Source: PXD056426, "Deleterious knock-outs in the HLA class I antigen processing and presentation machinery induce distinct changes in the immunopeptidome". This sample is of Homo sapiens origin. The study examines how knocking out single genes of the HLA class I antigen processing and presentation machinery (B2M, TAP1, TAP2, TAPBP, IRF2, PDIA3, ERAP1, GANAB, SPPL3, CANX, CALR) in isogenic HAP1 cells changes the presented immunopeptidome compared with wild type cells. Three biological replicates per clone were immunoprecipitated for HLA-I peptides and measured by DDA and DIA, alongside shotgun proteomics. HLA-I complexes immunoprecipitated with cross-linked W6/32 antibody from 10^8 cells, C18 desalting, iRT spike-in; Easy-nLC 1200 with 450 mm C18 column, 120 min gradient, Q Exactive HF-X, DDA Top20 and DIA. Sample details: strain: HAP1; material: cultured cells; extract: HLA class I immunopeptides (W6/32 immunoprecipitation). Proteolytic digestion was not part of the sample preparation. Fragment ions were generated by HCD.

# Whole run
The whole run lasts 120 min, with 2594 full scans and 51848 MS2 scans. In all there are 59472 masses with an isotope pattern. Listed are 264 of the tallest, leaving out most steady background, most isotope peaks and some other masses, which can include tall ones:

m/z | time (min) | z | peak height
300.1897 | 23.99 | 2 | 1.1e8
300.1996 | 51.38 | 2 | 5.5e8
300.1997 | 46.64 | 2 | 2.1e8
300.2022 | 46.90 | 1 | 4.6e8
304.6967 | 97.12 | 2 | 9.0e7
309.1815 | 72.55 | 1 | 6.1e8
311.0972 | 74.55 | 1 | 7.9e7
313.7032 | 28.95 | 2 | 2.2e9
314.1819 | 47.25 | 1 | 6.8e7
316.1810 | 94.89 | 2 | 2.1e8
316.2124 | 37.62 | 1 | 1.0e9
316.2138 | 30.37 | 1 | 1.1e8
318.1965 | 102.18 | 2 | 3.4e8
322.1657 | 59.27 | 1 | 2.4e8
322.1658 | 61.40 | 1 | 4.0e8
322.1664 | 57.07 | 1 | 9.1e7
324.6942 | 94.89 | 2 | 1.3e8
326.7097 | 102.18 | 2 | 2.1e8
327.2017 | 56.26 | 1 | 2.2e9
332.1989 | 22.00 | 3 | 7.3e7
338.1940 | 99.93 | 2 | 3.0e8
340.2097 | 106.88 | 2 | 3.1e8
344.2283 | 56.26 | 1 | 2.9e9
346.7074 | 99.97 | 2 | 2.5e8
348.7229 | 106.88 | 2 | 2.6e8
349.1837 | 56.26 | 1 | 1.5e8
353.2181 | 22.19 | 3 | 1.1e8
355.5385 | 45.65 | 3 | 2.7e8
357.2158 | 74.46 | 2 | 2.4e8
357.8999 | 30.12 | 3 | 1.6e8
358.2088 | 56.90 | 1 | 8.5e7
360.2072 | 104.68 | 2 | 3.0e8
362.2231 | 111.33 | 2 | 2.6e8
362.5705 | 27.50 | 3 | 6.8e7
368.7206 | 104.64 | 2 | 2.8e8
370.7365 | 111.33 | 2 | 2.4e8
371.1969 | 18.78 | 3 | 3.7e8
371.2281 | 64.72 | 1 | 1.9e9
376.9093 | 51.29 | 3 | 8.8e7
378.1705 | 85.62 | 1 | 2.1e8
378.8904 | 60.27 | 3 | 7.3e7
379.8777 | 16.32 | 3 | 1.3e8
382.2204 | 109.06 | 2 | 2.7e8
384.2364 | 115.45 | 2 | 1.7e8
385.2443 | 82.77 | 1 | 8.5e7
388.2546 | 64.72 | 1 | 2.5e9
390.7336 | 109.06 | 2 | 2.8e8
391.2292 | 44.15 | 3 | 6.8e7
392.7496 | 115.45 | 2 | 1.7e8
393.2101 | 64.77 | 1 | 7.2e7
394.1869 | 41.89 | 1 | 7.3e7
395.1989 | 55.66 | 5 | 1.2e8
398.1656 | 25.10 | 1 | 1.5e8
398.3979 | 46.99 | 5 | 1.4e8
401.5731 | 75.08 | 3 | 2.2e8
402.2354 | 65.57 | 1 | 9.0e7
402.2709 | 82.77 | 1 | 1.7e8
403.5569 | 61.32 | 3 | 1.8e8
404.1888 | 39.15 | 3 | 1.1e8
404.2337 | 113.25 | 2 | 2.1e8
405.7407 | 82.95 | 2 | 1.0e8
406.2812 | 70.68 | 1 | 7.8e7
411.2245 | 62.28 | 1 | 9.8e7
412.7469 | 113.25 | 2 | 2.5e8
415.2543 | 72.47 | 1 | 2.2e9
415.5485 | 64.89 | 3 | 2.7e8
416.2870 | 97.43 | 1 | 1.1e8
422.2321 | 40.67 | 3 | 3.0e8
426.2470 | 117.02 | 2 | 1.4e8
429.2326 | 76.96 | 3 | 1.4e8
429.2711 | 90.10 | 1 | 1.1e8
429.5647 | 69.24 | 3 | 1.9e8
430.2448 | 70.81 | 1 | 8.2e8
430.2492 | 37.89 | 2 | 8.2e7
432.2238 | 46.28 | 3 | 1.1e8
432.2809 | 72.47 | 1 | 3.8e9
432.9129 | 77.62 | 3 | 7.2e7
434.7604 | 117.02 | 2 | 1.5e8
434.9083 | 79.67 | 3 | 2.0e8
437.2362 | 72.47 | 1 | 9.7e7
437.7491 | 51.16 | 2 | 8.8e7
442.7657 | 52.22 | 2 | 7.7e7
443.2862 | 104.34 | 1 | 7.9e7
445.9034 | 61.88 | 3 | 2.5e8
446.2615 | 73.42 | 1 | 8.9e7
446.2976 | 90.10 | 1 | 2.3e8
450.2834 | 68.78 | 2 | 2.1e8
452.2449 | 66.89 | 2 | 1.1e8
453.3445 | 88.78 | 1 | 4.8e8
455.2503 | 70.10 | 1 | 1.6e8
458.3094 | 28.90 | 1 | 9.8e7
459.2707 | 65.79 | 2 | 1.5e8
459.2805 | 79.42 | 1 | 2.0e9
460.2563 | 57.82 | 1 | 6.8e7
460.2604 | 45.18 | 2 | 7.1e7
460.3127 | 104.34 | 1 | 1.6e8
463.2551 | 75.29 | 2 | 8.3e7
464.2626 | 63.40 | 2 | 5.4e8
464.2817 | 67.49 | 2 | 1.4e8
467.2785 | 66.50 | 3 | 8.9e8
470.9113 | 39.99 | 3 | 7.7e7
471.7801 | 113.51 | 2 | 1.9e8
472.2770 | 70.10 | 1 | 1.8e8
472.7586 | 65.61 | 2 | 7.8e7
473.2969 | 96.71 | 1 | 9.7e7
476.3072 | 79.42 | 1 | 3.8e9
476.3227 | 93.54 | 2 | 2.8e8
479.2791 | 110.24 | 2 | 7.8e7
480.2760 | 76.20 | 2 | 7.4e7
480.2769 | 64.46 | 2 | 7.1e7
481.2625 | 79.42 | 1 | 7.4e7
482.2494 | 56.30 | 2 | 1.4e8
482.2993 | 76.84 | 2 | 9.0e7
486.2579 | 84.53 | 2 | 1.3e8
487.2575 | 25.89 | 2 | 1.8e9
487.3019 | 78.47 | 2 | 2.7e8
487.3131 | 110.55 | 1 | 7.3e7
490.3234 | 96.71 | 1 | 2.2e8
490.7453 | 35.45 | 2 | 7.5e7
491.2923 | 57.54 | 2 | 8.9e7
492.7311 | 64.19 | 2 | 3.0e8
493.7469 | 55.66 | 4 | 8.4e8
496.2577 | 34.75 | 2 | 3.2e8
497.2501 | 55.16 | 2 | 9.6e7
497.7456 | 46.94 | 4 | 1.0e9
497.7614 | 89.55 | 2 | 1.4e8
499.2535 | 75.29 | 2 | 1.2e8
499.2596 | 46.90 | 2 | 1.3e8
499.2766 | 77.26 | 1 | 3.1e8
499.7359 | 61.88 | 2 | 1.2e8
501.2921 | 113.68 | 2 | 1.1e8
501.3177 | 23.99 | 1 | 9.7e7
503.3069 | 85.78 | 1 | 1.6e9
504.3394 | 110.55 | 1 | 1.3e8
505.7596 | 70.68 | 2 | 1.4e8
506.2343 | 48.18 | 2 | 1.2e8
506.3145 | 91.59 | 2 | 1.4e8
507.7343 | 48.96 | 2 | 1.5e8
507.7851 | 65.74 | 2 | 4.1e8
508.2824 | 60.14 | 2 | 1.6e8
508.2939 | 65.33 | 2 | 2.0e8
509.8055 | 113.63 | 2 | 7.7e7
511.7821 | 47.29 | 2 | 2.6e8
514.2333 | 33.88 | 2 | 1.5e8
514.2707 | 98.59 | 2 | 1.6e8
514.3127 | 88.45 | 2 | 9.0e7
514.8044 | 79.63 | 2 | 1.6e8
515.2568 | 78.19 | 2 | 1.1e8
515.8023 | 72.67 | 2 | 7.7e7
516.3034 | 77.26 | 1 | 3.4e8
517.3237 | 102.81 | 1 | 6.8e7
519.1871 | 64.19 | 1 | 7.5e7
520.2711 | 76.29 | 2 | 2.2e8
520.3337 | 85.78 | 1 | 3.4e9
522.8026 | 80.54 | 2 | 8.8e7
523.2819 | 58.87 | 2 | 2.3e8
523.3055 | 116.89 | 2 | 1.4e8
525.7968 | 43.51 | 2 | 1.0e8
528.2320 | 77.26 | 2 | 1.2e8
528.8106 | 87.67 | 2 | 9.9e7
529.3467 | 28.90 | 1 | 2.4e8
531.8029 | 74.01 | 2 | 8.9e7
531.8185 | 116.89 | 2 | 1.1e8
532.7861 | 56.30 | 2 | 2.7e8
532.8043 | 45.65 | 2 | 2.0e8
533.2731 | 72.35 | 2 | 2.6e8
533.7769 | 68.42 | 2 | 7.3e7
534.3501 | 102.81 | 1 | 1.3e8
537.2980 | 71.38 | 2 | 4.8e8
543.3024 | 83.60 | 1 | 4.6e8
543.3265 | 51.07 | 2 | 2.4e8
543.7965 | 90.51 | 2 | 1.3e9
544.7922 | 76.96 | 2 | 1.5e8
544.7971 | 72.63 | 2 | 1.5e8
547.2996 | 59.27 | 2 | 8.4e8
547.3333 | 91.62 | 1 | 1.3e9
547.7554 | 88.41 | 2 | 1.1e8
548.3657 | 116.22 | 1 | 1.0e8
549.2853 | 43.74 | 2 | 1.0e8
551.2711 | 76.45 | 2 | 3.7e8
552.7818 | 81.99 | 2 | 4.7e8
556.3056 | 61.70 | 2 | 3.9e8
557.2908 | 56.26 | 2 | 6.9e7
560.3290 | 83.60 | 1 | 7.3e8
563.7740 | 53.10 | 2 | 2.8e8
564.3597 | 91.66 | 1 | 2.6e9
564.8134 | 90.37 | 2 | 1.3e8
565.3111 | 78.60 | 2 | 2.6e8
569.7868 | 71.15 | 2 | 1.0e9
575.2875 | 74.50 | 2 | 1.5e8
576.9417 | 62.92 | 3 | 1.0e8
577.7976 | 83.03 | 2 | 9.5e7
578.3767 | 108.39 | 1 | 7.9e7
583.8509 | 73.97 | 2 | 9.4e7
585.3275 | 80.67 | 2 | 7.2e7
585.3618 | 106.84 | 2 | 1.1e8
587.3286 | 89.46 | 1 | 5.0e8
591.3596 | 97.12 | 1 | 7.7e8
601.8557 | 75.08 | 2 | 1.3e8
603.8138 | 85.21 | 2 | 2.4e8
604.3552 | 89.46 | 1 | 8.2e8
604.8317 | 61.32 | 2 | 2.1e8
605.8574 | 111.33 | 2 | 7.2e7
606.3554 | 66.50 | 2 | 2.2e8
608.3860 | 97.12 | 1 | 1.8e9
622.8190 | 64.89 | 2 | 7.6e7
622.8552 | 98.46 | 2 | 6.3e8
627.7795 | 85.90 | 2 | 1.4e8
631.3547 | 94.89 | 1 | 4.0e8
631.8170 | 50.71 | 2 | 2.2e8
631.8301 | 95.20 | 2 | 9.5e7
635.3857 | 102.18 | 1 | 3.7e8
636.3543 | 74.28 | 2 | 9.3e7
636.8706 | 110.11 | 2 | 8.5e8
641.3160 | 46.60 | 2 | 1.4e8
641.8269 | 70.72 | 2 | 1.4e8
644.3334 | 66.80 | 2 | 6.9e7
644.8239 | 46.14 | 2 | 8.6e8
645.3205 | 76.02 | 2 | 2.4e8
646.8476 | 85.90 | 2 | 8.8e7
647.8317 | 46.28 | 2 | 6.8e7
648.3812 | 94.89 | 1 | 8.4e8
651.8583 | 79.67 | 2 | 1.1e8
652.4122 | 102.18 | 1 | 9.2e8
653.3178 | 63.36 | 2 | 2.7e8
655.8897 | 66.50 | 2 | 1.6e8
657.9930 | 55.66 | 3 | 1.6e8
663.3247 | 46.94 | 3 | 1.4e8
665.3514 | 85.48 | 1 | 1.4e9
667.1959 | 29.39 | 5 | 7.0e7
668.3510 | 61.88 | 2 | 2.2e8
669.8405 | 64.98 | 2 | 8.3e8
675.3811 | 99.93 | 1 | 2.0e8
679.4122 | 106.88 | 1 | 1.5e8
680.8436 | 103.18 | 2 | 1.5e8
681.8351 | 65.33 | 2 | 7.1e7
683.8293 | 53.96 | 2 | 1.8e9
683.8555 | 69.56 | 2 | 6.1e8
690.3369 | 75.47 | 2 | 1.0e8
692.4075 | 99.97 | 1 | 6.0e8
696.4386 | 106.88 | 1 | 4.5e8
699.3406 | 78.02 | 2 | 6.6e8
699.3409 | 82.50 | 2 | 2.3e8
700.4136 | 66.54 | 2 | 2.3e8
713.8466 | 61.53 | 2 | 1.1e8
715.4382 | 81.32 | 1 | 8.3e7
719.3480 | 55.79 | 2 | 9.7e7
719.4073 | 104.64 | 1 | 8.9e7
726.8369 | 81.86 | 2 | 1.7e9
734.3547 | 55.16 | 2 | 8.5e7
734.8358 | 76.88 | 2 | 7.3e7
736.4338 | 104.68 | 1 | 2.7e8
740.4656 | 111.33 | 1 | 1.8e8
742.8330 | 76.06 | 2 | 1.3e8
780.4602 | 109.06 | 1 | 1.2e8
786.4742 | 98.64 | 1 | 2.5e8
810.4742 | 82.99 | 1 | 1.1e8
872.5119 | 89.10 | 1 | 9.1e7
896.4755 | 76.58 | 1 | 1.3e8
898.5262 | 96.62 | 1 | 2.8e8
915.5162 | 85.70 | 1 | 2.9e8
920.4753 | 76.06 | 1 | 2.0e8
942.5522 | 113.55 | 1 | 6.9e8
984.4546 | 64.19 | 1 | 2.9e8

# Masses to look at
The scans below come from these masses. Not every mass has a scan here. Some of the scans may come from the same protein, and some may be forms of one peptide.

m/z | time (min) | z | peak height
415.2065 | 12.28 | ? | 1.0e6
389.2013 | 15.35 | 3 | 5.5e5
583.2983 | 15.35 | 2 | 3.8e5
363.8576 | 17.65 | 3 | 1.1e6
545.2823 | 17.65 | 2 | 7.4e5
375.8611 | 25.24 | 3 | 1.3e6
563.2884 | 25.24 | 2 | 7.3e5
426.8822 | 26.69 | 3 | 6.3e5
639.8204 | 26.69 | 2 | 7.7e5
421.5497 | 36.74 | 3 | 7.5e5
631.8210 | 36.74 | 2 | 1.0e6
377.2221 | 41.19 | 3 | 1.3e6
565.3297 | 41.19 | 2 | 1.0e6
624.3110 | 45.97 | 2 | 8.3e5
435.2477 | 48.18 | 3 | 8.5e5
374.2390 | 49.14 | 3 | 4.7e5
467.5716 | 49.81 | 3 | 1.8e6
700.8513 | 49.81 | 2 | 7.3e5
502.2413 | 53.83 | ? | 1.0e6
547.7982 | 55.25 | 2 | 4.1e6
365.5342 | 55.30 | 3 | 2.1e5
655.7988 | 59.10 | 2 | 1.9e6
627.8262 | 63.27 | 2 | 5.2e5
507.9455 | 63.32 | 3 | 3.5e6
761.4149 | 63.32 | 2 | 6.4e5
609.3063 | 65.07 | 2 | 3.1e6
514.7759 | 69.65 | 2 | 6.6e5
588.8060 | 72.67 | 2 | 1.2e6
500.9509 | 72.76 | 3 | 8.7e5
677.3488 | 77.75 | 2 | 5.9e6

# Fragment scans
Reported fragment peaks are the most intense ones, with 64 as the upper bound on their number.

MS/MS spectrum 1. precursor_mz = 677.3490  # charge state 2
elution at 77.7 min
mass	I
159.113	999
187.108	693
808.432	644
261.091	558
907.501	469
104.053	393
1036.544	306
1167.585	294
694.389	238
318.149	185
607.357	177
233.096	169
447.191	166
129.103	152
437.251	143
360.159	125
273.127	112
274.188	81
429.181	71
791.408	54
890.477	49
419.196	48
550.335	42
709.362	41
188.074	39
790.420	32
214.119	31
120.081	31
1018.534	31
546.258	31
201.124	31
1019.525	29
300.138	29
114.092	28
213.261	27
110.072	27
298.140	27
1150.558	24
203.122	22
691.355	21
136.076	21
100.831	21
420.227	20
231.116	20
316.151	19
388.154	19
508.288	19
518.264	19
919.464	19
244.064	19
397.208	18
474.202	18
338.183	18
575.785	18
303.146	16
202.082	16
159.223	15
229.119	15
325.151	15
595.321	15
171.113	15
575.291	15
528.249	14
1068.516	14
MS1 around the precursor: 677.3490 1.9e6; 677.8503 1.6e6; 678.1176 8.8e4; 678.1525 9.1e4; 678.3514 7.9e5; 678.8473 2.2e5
Fragment assignments: 274.188 y2+ | 437.251 y3+ | 550.335 y4+ | 607.357 y5+ | 694.389 y6+ | 808.432 y7+ | 907.501 y8+ | 1036.544 y9+ | 1167.585 y10+ | 187.108 b2+ | 318.149 b3+ | 447.191 b4+ | 546.258 b5+ | 420.227 y3-NH3+ | 790.420 y7-H2O+ | 791.408 y7-NH3+ | 890.477 y8-NH3+ | 1018.534 y9-H2O+ | 1019.525 y9-NH3+ | 1150.558 y10-NH3+ | 575.291 y10-H2O++ | 575.785 y10-NH3++ | 300.138 b3-H2O+ | 429.181 b4-H2O+ | 528.249 b5-H2O+ | 159.113 a2+ | 419.196 a4+ | 518.264 a5+ | 171.113 int. GI | 201.124 int. EV-CO | 202.082 int. NS | 203.122 int. VM-CO | 214.119 int. VN | 229.119 int. EV | 231.116 int. VM | 233.096 int. ME-CO | 261.091 int. ME | 360.159 int. VME | 474.202 int. MEVN | 104.053 M immonium | 136.076 Y immonium
Best candidate: SVMEVNSGIYRV (0.99)
Source protein: Heat shock 70 kDa protein 14 (HSPA14, Q0VDF9)

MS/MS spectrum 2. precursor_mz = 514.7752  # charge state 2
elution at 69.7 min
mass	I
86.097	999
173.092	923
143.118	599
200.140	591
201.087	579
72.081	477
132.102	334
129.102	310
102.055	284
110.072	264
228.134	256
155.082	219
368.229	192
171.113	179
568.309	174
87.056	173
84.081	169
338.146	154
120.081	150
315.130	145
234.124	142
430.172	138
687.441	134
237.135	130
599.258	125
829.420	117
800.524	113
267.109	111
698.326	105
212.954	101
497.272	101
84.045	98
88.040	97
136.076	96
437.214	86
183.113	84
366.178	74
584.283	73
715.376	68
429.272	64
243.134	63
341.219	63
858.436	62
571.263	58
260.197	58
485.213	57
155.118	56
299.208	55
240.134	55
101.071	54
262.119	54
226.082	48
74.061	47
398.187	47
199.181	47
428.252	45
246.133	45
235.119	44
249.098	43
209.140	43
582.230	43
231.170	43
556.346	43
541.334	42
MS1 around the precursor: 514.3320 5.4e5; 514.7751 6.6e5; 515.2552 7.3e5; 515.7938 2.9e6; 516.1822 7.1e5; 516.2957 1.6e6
Fragment assignments: no assignments
Best candidate: none found
A peptide near this m/z would explain some peaks: AENFAEHVL [z=2] - 132.102 y1+ | 201.087 b2+ | 231.170 y2+ | 315.130 b3+ | 368.229 y3+ | 497.272 y4+ | 568.309 y5+ | 715.376 y6+ | 829.420 y7+

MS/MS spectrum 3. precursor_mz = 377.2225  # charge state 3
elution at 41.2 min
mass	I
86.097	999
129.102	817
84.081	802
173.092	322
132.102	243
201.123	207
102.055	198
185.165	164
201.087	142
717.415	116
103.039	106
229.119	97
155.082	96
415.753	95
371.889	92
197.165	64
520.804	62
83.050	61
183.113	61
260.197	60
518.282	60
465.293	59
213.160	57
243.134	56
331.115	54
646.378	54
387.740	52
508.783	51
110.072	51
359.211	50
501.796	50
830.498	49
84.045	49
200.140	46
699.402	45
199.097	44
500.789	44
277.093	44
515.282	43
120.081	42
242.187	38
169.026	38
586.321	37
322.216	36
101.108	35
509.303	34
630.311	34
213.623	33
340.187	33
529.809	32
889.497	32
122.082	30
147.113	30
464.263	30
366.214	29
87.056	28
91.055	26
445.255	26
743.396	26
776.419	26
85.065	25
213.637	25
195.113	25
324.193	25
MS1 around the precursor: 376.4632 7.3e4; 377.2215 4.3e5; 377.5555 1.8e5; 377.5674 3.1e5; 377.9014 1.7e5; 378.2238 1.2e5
Fragment assignments: 132.102 y1+ | 518.282 y4+ | 646.378 y5+ | 717.415 y6+ | 359.211 y6++ | 830.498 y7+ | 415.753 y7++ | 529.809 y9++ | 201.087 b2+ | 243.134 y2-H2O+ | 699.402 y6-H2O+ | 520.804 y9-H2O++ | 173.092 a2+ | 515.282 int. KKEE | 84.045 E-H2O immonium | 84.081 K-NH3 immonium | 86.097 L/I immonium | 101.108 K immonium | 102.055 E immonium
Best candidate: AEVLAKKEEL (0.99)
Source protein: S phase cyclin A-associated protein in the endoplasmic reticulum (SCAPER, Q9BY12)

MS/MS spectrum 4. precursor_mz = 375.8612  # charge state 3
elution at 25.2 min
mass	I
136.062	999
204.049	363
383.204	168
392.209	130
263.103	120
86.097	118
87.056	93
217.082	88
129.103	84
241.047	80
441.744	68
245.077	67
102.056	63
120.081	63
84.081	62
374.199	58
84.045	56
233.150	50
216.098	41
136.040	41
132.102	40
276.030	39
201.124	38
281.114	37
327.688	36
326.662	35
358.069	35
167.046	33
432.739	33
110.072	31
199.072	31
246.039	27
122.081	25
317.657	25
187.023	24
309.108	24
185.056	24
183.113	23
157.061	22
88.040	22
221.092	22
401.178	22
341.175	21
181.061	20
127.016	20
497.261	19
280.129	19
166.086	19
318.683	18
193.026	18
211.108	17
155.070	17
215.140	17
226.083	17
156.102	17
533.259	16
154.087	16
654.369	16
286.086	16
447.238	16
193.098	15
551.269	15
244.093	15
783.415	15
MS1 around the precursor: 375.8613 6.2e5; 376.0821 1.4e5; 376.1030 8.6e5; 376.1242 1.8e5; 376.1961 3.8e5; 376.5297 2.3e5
Fragment assignments: 132.102 y1+ | 233.150 y2+ | 654.369 y5+ | 327.688 y5++ | 783.415 y6+ | 392.209 y6++ | 441.744 y7++ | 244.093 b2+ | 215.140 y2-H2O+ | 318.683 y5-H2O++ | 383.204 y6-H2O++ | 432.739 y7-H2O++ | 497.261 y8-H2O++ | 226.083 b2-H2O+ | 87.056 a1+ | 216.098 a2+ | 551.269 int. EQRH | 84.045 E-H2O immonium | 86.097 L/I immonium | 102.056 E immonium | 110.072 H immonium
Best candidate: NEVEQRHTL (0.99)
Source protein: Nucleoprotein TPR (TPR, P12270)

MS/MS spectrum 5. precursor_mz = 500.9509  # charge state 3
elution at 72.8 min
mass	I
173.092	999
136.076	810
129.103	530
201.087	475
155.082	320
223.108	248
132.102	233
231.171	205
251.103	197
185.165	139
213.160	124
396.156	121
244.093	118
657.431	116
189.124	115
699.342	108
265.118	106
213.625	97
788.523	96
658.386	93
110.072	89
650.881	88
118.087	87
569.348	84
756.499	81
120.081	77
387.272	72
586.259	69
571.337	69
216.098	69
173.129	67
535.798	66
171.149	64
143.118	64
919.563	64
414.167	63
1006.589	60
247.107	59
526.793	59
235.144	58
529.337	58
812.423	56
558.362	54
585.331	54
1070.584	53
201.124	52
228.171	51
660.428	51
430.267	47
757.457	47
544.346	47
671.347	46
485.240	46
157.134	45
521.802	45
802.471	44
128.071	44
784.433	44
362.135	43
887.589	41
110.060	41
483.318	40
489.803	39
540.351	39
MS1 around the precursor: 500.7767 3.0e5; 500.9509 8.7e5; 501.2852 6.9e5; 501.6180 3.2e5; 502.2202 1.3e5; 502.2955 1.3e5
Fragment assignments: 132.102 y1+ | 231.171 y2+ | 660.428 y6+ | 788.523 y7+ | 887.589 y8+ | 569.348 y10++ | 650.881 y11++ | 201.087 b2+ | 213.160 y2-H2O+ | 173.092 a2+ | 396.156 int. YSY-H2O | 414.167 int. YSY | 430.267 int. STKL | 136.076 Y immonium
Best candidate: AEYSYVKSTKLVL (0.99)
Source protein: Protein FRG1 (FRG1, Q14331)

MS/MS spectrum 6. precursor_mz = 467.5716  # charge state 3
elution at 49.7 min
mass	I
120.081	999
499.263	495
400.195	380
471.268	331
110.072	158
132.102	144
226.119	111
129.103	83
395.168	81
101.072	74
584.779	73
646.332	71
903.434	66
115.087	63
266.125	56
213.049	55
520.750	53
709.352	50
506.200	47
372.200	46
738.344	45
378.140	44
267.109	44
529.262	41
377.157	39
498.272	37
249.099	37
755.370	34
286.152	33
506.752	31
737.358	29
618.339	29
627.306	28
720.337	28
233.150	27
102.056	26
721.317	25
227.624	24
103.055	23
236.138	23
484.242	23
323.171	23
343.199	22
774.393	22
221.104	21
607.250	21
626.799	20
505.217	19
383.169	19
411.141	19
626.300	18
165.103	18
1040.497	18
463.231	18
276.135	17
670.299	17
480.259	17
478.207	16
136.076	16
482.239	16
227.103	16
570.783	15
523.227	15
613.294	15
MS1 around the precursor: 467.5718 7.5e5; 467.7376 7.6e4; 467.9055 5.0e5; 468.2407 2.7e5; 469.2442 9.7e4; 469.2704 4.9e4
Fragment assignments: 132.102 y1+ | 233.150 y2+ | 498.272 y4+ | 627.306 y5+ | 755.370 y6+ | 286.152 b2+ | 400.195 b3+ | 499.263 b4+ | 646.332 b5+ | 774.393 b6+ | 903.434 b7+ | 1040.497 b8+ | 520.750 b8++ | 584.779 b9++ | 343.199 y3-H2O+ | 480.259 y4-H2O+ | 737.358 y6-H2O+ | 738.344 y6-NH3+ | 383.169 b3-NH3+ | 482.239 b4-NH3+ | 626.300 b10-H2O++ | 372.200 a3+ | 471.268 a4+ | 618.339 a5+ | 249.099 int. EH-H2O | 266.125 int. HQ | 267.109 int. EH | 276.135 int. FQ | 377.157 int. QEH-H2O | 395.168 int. QEH | 523.227 int. QEHQ | 101.072 Q immonium | 102.056 E immonium | 110.072 H immonium | 120.081 F immonium | 626.799 b10-H2O++ 13C
Best candidate: RENVFQEHQTL (0.99)
Source protein: Src substrate cortactin (CTTN, Q14247)

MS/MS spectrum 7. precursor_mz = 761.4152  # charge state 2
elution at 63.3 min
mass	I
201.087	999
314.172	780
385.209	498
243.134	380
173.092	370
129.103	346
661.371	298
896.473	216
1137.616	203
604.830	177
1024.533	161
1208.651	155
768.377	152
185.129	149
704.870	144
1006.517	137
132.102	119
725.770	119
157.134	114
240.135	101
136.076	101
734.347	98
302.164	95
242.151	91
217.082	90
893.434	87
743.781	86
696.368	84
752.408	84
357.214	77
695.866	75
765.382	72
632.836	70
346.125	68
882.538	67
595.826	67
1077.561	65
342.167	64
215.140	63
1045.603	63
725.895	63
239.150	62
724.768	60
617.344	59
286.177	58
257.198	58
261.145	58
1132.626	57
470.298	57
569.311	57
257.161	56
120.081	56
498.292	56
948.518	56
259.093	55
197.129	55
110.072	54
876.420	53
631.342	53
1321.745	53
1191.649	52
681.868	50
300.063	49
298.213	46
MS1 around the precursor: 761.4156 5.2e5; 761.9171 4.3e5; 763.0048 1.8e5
Fragment assignments: 132.102 y1+ | 261.145 y2+ | 768.377 y6+ | 896.473 y7+ | 1024.533 y8+ | 1137.616 y9+ | 569.311 y9++ | 1208.651 y10+ | 604.830 y10++ | 1321.745 y11+ | 661.371 y11++ | 725.895 y12++ | 201.087 b2+ | 314.172 b3+ | 385.209 b4+ | 498.292 b5+ | 882.538 b8+ | 1045.603 b9+ | 1132.626 b10+ | 631.342 b11++ | 695.866 b12++ | 243.134 y2-H2O+ | 1006.517 y8-H2O+ | 595.826 y10-H2O++ | 173.092 a2+ | 286.177 a3+ | 357.214 a4+ | 470.298 a5+ | 752.408 precursor-H2O++ | 157.134 int. LA-CO | 185.129 int. LA | 217.082 int. SE | 242.151 int. LQ | 257.161 int. QK | 257.198 int. KK | 259.093 int. EE | 298.213 int. LAL | 346.125 int. SEE | 136.076 Y immonium | 696.368 b12++ 13C
Best candidate: AELALQKKYSEEL (0.99)
Source protein: Pre-mRNA-splicing regulator WTAP (WTAP, Q15007)

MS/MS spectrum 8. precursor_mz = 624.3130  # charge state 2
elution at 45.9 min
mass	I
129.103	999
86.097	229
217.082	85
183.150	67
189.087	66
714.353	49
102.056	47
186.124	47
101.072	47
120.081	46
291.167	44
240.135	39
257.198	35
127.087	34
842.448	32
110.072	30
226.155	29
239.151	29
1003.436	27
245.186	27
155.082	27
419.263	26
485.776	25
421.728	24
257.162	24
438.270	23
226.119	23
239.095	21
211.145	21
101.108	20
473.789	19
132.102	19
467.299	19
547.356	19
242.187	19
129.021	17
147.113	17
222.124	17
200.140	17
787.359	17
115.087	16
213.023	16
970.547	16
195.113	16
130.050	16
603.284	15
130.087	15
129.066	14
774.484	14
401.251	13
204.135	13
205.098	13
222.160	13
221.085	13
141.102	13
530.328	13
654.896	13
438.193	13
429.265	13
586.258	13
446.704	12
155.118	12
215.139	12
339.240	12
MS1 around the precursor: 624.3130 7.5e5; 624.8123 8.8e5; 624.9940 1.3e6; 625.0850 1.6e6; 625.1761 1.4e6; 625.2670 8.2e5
Fragment assignments: 132.102 y1+ | 245.186 y2+ | 217.082 b2+ | 438.193 b8++ | 1003.436 b9+ | 189.087 a2+ | 86.097 L/I immonium | 101.072 Q immonium | 101.108 K immonium | 102.056 E immonium
Best candidate: SEEGKSQEQIL (0.90)
Source protein: Nucleoprotein TPR (TPR, P12270)

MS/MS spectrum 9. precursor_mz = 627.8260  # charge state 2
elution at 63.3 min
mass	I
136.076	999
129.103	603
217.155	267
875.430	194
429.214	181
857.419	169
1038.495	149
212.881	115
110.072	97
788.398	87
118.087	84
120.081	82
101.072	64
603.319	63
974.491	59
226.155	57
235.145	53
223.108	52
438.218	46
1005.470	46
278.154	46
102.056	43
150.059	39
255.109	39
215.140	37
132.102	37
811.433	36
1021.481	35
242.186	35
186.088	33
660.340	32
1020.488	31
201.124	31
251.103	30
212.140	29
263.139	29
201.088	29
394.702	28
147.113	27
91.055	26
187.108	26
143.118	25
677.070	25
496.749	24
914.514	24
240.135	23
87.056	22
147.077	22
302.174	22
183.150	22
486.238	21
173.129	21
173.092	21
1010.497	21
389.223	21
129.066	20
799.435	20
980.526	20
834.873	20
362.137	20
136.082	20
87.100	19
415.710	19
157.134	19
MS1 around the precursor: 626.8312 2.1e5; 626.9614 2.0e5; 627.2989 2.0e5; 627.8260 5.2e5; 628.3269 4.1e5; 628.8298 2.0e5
Fragment assignments: 118.087 y1+ | 217.155 y2+ | 242.186 b2+ | 389.223 b3+ | 603.319 b5+ | 660.340 b6+ | 788.398 b7+ | 394.702 b7++ | 875.430 b8+ | 438.218 b8++ | 1038.495 b9+ | 486.238 b4-H2O+ | 811.433 b8-CH4SO+ | 857.419 b8-H2O+ | 429.214 b8-H2O++ | 974.491 b9-CH4SO+ | 1020.488 b9-H2O+ | 1010.497 a9+ | 186.088 int. GQ | 223.108 int. SY-CO | 235.145 int. YV-CO | 251.103 int. SY | 263.139 int. YV | 362.137 int. M(ox)DV | 101.072 Q immonium | 136.076 Y immonium
Best candidate: KIM(ox)DVGQSYVV (0.99)
Source protein: 6-phosphofructo-2-kinase/fructose-2,6-bisphosphatase 4 (PFKFB4, Q16877)

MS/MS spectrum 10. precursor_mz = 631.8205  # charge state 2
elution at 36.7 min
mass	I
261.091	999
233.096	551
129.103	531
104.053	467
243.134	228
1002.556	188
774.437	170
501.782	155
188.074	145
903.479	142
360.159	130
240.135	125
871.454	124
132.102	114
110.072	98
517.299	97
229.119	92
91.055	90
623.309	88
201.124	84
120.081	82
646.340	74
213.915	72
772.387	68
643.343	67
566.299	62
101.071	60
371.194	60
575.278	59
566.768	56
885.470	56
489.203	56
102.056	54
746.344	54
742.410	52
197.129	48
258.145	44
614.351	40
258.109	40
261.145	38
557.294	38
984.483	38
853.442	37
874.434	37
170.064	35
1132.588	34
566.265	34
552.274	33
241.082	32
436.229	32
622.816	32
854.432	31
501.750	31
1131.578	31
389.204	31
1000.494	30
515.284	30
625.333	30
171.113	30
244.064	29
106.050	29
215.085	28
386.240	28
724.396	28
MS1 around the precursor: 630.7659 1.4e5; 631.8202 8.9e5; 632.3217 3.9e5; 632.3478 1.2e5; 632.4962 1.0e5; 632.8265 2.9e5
Fragment assignments: 132.102 y1+ | 261.145 y2+ | 389.204 y3+ | 517.299 y4+ | 646.340 y5+ | 774.437 y6+ | 903.479 y7+ | 1002.556 y8+ | 501.782 y8++ | 566.299 y9++ | 261.091 b2+ | 360.159 b3+ | 489.203 b4+ | 746.344 b6+ | 874.434 b7+ | 501.750 b8++ | 243.134 y2-H2O+ | 371.194 y3-H2O+ | 885.470 y7-H2O+ | 557.294 y9-H2O++ | 984.483 b8-H2O+ | 233.096 a2+ | 622.816 precursor-H2O++ | 623.309 precursor-NH3++ | 201.124 int. EV-CO | 229.119 int. EV | 240.135 int. EK-H2O | 258.109 int. QE | 258.145 int. EK | 386.240 int. KEK | 515.284 int. EKEK | 101.071 Q immonium | 102.056 E immonium | 104.053 M immonium
Best candidate: MEVEKEKQEL (0.99)
Source protein: Nucleoprotein TPR (TPR, P12270)

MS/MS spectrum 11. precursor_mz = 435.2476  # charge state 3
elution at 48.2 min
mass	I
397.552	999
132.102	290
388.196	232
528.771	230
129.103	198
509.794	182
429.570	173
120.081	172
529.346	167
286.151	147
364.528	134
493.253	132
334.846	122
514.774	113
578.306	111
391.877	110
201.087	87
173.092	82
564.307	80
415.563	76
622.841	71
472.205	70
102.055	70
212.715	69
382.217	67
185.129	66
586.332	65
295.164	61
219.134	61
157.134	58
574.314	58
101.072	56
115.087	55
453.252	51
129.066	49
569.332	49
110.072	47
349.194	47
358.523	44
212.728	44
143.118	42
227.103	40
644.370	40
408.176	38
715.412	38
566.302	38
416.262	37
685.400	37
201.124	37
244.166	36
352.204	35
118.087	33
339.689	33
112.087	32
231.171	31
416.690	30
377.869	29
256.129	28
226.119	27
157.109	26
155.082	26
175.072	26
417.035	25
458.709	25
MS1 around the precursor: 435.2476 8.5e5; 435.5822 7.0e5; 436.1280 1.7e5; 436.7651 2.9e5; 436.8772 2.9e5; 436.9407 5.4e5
Fragment assignments: 132.102 y1+ | 231.171 y2+ | 529.346 y5+ | 644.370 y6+ | 715.412 y7+ | 509.794 y9++ | 574.314 y10++ | 286.151 b2+ | 295.164 b4++ | 388.196 b6++ | 493.253 b8-NH3++ | 528.771 b9-NH3++ | 578.306 b10-NH3++ | 429.570 precursor-NH3+++ | 102.055 E immonium | 112.087 R-NH3 immonium | 120.081 F immonium
Best candidate: REFRADARAVI (0.99)
Source protein: Ubiquitin-associated domain-containing protein 1 (UBAC1, Q9BSL1)

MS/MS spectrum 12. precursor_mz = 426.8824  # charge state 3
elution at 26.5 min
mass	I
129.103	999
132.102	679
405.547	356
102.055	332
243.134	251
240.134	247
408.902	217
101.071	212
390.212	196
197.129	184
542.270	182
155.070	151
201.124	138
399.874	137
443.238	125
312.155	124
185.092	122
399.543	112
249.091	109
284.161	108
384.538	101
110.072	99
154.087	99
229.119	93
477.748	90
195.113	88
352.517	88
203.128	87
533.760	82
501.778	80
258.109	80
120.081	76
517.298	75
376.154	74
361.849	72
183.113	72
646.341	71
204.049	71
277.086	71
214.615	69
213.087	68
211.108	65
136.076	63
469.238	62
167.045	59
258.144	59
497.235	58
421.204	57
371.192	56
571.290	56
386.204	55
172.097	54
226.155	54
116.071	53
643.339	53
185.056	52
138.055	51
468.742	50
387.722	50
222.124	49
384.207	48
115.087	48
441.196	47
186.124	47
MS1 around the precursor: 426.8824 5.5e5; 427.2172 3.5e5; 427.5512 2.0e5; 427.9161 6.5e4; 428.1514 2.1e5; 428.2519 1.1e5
Compared with scan 10, the neutral mass is about 16.00 Da heavier. The peaks in common include scan 10's y1+, y4+, y5+ and y8++. Moved by the same mass: scan 10's b2+ to 277.086, b3+ to 376.154.
Fragment assignments: 132.102 y1+ | 517.298 y4+ | 646.341 y5+ | 387.722 y6++ | 501.778 y8++ | 277.086 b2+ | 376.154 b3+ | 243.134 y2-H2O+ | 371.192 y3-H2O+ | 443.238 y7-H2O++ | 213.087 b2-CH4SO+ | 312.155 b3-CH4SO+ | 441.196 b4-CH4SO+ | 249.091 a2+ | 405.547 precursor-CH4SO+++ | 421.204 precursor-NH3+++ | 386.204 int. EKQ | 101.071 Q immonium | 102.055 E immonium
Best candidate: M(ox)EVEKEKQEL (0.99)
Source protein: Nucleoprotein TPR (TPR, P12270)

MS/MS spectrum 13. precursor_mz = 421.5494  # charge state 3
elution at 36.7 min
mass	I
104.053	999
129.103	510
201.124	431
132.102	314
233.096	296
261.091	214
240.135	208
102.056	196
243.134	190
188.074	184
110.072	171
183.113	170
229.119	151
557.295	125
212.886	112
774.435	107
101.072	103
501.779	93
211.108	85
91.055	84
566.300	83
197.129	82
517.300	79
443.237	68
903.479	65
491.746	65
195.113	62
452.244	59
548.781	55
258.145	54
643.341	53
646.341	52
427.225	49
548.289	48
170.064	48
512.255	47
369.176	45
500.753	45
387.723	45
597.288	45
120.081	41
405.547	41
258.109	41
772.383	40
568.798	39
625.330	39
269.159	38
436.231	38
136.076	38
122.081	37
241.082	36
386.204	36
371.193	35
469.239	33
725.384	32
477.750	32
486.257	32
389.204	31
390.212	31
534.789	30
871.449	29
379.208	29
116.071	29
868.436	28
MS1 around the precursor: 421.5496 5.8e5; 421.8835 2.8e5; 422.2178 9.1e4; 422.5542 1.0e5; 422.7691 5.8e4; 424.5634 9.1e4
The same neutral mass as scan 10, in a different charge state and at about the same time. The peaks in common include scan 10's y1+, y3+, y4+, y5+, y6+, y7+, y8++ and y9++.
Fragment assignments: 132.102 y1+ | 389.204 y3+ | 517.300 y4+ | 646.341 y5+ | 774.435 y6+ | 387.723 y6++ | 903.479 y7+ | 452.244 y7++ | 501.779 y8++ | 566.300 y9++ | 261.091 b2+ | 243.134 y2-H2O+ | 371.193 y3-H2O+ | 379.208 y6-NH3++ | 443.237 y7-H2O++ | 557.295 y9-H2O++ | 233.096 a2+ | 201.124 int. EV-CO | 211.108 int. EV-H2O | 229.119 int. EV | 240.135 int. EK-H2O | 258.109 int. QE | 258.145 int. EK | 386.204 int. EKQ | 486.257 int. EVEK | 101.072 Q immonium | 102.056 E immonium | 104.053 M immonium
Best candidate: MEVEKEKQEL (0.99)
Source protein: Nucleoprotein TPR (TPR, P12270)

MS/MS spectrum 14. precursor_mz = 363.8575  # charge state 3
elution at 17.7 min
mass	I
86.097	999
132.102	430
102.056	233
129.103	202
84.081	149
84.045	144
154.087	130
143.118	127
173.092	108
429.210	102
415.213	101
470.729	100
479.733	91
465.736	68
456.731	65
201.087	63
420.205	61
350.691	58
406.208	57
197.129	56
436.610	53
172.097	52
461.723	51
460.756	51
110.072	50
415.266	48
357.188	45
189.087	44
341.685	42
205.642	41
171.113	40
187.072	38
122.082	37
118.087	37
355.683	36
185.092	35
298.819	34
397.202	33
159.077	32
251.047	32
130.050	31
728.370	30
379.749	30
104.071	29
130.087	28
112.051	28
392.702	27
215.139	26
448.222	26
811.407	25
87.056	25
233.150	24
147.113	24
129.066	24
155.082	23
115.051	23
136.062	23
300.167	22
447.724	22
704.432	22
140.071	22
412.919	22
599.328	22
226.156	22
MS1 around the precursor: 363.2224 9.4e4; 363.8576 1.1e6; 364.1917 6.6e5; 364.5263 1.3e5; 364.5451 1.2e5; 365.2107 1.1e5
Fragment assignments: 132.102 y1+ | 233.150 y2+ | 201.087 b2+ | 357.188 b3+ | 599.328 b6+ | 300.167 b6++ | 728.370 b7+ | 429.210 b8++ | 479.733 b9++ | 215.139 y2-H2O+ | 355.683 b7-H2O++ | 420.205 b8-H2O++ | 470.729 b9-H2O++ | 173.092 a2+ | 87.056 int. GG-CO | 115.051 int. GG | 159.077 int. GE-CO | 187.072 int. GE | 84.045 E-H2O immonium | 84.081 K-NH3 immonium | 86.097 L/I immonium | 102.056 E immonium
Best candidate: AERKGGEETL (0.99)
Source protein: Paralemmin-3 (PALM3, A6NDB9)

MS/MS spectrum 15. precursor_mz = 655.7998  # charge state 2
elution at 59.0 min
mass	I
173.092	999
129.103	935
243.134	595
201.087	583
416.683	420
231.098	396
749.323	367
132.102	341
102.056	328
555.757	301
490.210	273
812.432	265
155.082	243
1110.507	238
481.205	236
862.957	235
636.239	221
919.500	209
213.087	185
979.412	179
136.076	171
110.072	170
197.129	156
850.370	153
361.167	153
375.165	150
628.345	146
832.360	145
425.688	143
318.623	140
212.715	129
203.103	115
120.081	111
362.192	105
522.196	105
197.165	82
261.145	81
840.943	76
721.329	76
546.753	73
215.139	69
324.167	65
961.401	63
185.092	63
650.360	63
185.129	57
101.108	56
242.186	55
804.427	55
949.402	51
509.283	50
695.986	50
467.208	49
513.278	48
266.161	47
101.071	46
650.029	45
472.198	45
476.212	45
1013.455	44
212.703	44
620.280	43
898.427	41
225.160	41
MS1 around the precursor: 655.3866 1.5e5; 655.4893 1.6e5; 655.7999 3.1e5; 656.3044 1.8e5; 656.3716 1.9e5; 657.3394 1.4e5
Fragment assignments: 132.102 y1+ | 261.145 y2+ | 362.192 y3+ | 898.427 y8+ | 1013.455 y9+ | 1110.507 y10+ | 555.757 y10++ | 620.280 y11++ | 201.087 b2+ | 949.402 b9+ | 243.134 y2-H2O+ | 546.753 y10-H2O++ | 173.092 a2+ | 522.196 int. PDGDH | 636.239 int. PDGDHN | 102.056 E immonium | 110.072 H immonium
Best candidate: AEPDGDHNITEL (0.99)
Source protein: Suppressor of SWI4 1 homolog (PPAN, Q9NQ55)

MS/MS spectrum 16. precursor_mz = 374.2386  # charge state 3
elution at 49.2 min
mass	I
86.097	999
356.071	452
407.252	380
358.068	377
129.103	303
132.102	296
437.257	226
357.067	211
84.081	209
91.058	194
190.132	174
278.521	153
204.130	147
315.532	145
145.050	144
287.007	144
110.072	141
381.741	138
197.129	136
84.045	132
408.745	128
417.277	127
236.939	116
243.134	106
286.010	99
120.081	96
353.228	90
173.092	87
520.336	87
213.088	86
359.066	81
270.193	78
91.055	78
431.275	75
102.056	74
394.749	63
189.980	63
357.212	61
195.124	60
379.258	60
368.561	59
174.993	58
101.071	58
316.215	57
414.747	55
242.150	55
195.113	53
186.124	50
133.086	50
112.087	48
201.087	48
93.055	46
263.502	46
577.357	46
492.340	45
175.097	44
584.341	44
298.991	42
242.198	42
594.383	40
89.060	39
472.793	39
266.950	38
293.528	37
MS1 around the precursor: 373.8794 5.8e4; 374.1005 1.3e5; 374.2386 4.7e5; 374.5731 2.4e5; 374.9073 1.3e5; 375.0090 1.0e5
Fragment assignments: 132.102 y1+ | 270.193 b2+ | 407.252 b3+ | 204.130 b3++ | 520.336 b4+ | 577.357 b5+ | 353.228 b6++ | 381.741 b7++ | 431.275 b8++ | 242.150 y2-H2O+ | 243.134 y2-NH3+ | 584.341 y6-NH3+ | 195.124 b3-H2O++ | 242.198 a2+ | 379.258 a3+ | 492.340 a4+ | 368.561 precursor-NH3+++ | 84.045 Q-NH3 immonium | 84.081 K-NH3 immonium | 86.097 L/I immonium | 101.071 Q immonium | 110.072 H immonium | 112.087 R-NH3 immonium
Best candidate: RLHIGKGVQL (0.99)
Source protein: Mothers against decapentaplegic homolog 4 (SMAD4, Q13485)

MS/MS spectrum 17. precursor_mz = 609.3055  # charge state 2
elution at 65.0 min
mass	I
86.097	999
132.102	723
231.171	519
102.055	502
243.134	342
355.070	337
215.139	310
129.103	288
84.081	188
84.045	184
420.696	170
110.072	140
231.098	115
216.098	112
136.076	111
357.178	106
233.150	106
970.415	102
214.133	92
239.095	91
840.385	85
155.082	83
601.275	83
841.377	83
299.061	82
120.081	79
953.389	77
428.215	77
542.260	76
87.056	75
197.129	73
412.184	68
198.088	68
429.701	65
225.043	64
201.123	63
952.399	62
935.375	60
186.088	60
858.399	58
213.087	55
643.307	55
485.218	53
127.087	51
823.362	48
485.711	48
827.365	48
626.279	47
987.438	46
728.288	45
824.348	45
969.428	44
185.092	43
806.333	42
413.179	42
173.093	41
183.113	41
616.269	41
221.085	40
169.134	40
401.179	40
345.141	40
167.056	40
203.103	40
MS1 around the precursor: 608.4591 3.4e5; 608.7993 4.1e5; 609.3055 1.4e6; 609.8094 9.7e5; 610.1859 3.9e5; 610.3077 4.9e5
Fragment assignments: 132.102 y1+ | 231.171 y2+ | 243.134 b2+ | 357.178 b3+ | 428.215 b4+ | 542.260 b5+ | 643.307 b6+ | 858.399 b8+ | 987.438 b9+ | 626.279 b6-NH3+ | 840.385 b8-H2O+ | 841.377 b8-NH3+ | 969.428 b9-H2O+ | 970.415 b9-NH3+ | 215.139 a2+ | 186.088 int. NA | 198.088 int. NT-H2O | 203.103 int. TE-CO | 213.087 int. TE-H2O | 216.098 int. NT | 231.098 int. TE | 345.141 int. NTE | 401.179 int. NANT | 84.045 E-H2O immonium | 86.097 L/I immonium | 87.056 N immonium | 102.055 E immonium
Best candidate: LENANTNTEVL (0.99)
Source protein: Charged multivesicular body protein 4b (CHMP4B, Q9H444) (or a close relative)

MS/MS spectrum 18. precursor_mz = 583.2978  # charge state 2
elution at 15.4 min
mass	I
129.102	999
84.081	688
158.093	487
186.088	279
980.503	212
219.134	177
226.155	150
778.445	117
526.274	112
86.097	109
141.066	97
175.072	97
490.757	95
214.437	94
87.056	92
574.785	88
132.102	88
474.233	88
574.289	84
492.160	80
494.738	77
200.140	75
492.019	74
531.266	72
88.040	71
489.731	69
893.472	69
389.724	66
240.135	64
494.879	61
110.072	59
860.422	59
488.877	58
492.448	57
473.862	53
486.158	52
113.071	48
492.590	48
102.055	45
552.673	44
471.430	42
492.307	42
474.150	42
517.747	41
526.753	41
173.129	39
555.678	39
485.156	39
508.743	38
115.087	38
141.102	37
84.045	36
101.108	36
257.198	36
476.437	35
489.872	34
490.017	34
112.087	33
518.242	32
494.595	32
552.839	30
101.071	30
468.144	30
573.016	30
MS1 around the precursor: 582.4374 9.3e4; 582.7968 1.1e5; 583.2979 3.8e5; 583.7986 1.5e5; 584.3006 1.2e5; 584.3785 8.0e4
Fragment assignments: 132.102 y1+ | 219.134 y2+ | 778.445 y7+ | 389.724 y7++ | 893.472 y8+ | 980.503 y9+ | 490.757 y9++ | 526.274 y10++ | 186.088 b2+ | 860.422 b8+ | 474.233 b9++ | 517.747 b10++ | 508.743 b10-H2O++ | 87.056 a1+ | 158.093 a2+ | 574.289 precursor-H2O++ | 574.785 precursor-NH3++ | 84.081 K-NH3 immonium | 86.097 L/I immonium | 88.040 D immonium | 101.108 K immonium | 112.087 R-NH3 immonium
Best candidate: NASDTRSKSSL (0.98)
Source protein: Replication factor C subunit 1 (RFC1, P35251)

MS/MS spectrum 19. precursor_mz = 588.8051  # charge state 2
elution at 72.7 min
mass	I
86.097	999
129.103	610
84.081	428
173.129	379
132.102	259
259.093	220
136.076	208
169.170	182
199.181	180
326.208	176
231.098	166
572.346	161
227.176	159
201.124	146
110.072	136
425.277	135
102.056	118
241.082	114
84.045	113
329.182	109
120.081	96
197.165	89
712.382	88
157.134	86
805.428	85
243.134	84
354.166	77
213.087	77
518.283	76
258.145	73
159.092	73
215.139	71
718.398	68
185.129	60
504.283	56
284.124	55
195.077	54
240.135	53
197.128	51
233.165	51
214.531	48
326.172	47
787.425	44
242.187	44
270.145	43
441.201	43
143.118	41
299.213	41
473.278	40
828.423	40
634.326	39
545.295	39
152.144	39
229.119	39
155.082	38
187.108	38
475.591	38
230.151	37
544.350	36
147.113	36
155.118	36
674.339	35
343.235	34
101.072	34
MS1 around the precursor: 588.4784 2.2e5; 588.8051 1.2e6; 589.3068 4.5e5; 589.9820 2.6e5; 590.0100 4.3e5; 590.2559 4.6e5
Fragment assignments: 132.102 y1+ | 518.283 y4+ | 718.398 y6+ | 805.428 y7+ | 259.093 b2+ | 787.425 b7+ | 243.134 y2-H2O+ | 241.082 b2-H2O+ | 354.166 b3-H2O+ | 441.201 b4-H2O+ | 102.056 a1+ | 231.098 a2+ | 84.045 E-H2O immonium | 84.081 K-NH3 immonium | 86.097 L/I immonium
Best candidate: EELSSLKEEL (0.99)
Source protein: Centlein (CNTLN, Q9NXG0)

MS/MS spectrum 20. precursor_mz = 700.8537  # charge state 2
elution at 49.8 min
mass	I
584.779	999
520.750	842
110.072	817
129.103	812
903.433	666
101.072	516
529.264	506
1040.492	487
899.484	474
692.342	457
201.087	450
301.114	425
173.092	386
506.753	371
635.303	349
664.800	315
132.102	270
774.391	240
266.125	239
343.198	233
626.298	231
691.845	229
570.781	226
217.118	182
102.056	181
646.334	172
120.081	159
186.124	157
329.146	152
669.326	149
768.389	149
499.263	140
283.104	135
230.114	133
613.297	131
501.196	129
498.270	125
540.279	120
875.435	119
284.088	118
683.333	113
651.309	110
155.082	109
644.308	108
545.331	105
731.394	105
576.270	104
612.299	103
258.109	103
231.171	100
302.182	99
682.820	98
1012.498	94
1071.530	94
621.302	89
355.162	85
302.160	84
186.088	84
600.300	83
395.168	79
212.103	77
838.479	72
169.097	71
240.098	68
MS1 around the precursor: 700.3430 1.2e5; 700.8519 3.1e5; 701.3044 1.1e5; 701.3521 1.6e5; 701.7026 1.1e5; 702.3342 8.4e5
Same neutral mass as scan 6, in a different charge state and at about the same time. The peaks in common include that scan's b5+, b6+, b7+, b8+, b8++, b9++, y1+ and y4+.
Fragment assignments: 132.102 y1+ | 498.270 y4+ | 499.263 b4+ | 646.334 b5+ | 774.391 b6+ | 903.433 b7+ | 1040.492 b8+ | 520.750 b8++ | 584.779 b9++ | 635.303 b10++ | 343.198 y3-H2O+ | 576.270 b9-NH3++ | 626.298 b10-H2O++ | 875.435 a7+ | 1012.498 a8+ | 691.845 precursor-H2O++ | 692.342 precursor-NH3++ | 212.103 int. QT-H2O | 230.114 int. QT | 240.098 int. QE-H2O | 258.109 int. QE | 266.125 int. HQ | 395.168 int. QEH | 101.072 Q immonium | 102.056 E immonium | 110.072 H immonium | 120.081 F immonium
Best candidate: RENVFQEHQTL (0.99)
Source protein: Src substrate cortactin (CTTN, Q14247)

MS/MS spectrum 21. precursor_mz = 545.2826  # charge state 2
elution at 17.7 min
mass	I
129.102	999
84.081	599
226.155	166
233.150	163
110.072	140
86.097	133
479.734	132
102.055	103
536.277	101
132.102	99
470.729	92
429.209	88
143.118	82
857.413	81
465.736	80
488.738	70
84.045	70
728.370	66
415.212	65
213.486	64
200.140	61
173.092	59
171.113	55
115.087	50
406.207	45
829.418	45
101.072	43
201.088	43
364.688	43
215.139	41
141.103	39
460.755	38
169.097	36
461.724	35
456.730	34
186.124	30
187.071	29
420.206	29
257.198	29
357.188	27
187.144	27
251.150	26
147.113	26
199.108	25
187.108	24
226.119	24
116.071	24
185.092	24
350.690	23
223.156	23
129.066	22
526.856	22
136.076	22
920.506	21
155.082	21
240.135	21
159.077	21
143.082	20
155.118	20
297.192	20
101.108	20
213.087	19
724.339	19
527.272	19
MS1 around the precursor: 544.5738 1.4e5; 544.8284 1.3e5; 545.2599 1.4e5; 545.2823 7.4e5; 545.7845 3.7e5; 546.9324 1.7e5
Same neutral mass as scan 14, at another charge and at about the same time. The peaks in common include scan 14's b2+, b3+, b7+, b8++, b9++, y1+ and y2+.
Fragment assignments: 132.102 y1+ | 233.150 y2+ | 201.088 b2+ | 357.188 b3+ | 728.370 b7+ | 364.688 b7++ | 857.413 b8+ | 429.209 b8++ | 479.734 b9++ | 215.139 y2-H2O+ | 420.206 b8-H2O++ | 470.729 b9-H2O++ | 173.092 a2+ | 829.418 a8+ | 536.277 precursor-H2O++ | 84.045 E-H2O immonium | 84.081 K-NH3 immonium | 86.097 L/I immonium | 101.108 K immonium | 102.055 E immonium
Best candidate: AERKGGEETL (0.99)
Source protein: Paralemmin-3 (PALM3, A6NDB9)

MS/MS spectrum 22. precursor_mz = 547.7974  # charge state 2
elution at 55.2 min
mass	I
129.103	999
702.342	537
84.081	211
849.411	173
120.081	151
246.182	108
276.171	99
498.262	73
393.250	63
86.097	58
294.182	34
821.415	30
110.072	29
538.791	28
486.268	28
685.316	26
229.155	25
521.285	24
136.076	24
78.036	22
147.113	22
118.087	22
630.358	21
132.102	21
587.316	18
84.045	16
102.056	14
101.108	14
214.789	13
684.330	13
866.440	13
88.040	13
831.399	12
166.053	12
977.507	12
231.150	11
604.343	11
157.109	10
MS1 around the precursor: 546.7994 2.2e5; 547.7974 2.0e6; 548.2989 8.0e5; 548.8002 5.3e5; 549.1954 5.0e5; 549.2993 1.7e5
Fragment assignments: 118.087 y1+ | 246.182 y2+ | 393.250 y3+ | 486.268 b4+ | 587.316 b5+ | 702.342 b6+ | 849.411 b7+ | 977.507 b8+ | 229.155 y2-NH3+ | 684.330 b6-H2O+ | 685.316 b6-NH3+ | 831.399 b7-H2O+ | 821.415 a7+ | 538.791 precursor-H2O++ | 276.171 int. FK | 84.045 E-H2O immonium | 84.081 K-NH3 immonium | 86.097 L/I immonium | 88.040 D immonium | 101.108 K immonium | 102.056 E immonium | 120.081 F immonium
Best candidate: RLSETDFKV (0.99)
Source protein: Pre-mRNA-splicing regulator WTAP (WTAP, Q15007)

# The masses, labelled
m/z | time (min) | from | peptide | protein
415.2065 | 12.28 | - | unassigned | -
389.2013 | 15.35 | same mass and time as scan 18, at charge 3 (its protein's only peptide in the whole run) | NASDTRSKSSL | RFC1 (rests on one peptide)
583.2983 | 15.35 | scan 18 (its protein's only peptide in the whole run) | NASDTRSKSSL | RFC1 (rests on one peptide)
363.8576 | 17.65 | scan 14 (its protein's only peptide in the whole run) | AERKGGEETL | PALM3 (rests on one peptide)
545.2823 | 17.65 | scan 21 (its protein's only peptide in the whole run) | AERKGGEETL | PALM3 (rests on one peptide)
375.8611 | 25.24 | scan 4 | NEVEQRHTL | TPR
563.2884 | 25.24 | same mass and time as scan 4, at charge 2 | NEVEQRHTL | TPR
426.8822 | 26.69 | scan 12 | M(ox)EVEKEKQEL | TPR
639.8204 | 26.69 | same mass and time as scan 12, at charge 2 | M(ox)EVEKEKQEL | TPR
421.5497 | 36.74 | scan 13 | MEVEKEKQEL | TPR
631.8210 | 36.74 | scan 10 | MEVEKEKQEL | TPR
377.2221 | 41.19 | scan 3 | AEVLAKKEEL | SCAPER
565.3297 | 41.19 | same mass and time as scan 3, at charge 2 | AEVLAKKEEL | SCAPER
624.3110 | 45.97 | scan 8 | SEEGKSQEQIL | TPR
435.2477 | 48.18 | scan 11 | REFRADARAVI | UBAC1
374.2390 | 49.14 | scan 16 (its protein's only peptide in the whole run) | RLHIGKGVQL | SMAD4 (rests on one peptide)
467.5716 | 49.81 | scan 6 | RENVFQEHQTL | CTTN
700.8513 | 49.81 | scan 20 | RENVFQEHQTL | CTTN
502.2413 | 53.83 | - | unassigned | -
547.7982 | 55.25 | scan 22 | RLSETDFKV | WTAP
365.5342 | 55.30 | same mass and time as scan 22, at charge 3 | RLSETDFKV | WTAP
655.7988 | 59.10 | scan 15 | AEPDGDHNITEL | PPAN
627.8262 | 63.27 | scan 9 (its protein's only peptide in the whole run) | KIM(ox)DVGQSYVV | PFKFB4 (rests on one peptide)
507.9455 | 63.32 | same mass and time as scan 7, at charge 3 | AELALQKKYSEEL | WTAP
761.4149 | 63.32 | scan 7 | AELALQKKYSEEL | WTAP
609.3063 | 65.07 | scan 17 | LENANTNTEVL | CHMP4B (or a close relative)
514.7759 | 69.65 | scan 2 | unassigned | -
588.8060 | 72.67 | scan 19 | EELSSLKEEL | CNTLN
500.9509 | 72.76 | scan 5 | AEYSYVKSTKLVL | FRG1
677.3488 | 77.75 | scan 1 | SVMEVNSGIYRV | HSPA14

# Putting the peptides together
- Scans 4, 8, 10, 12 and 13: 3 peptides of Nucleoprotein TPR (TPR, P12270). These scans cover residues 857-865, 1009-1018 and 1187-1197 of its 2363 residues.
- Scans 7 and 22: 2 peptides of Pre-mRNA-splicing regulator WTAP (WTAP, Q15007). These scans cover residues 12-20 and 185-197 of its 396 residues.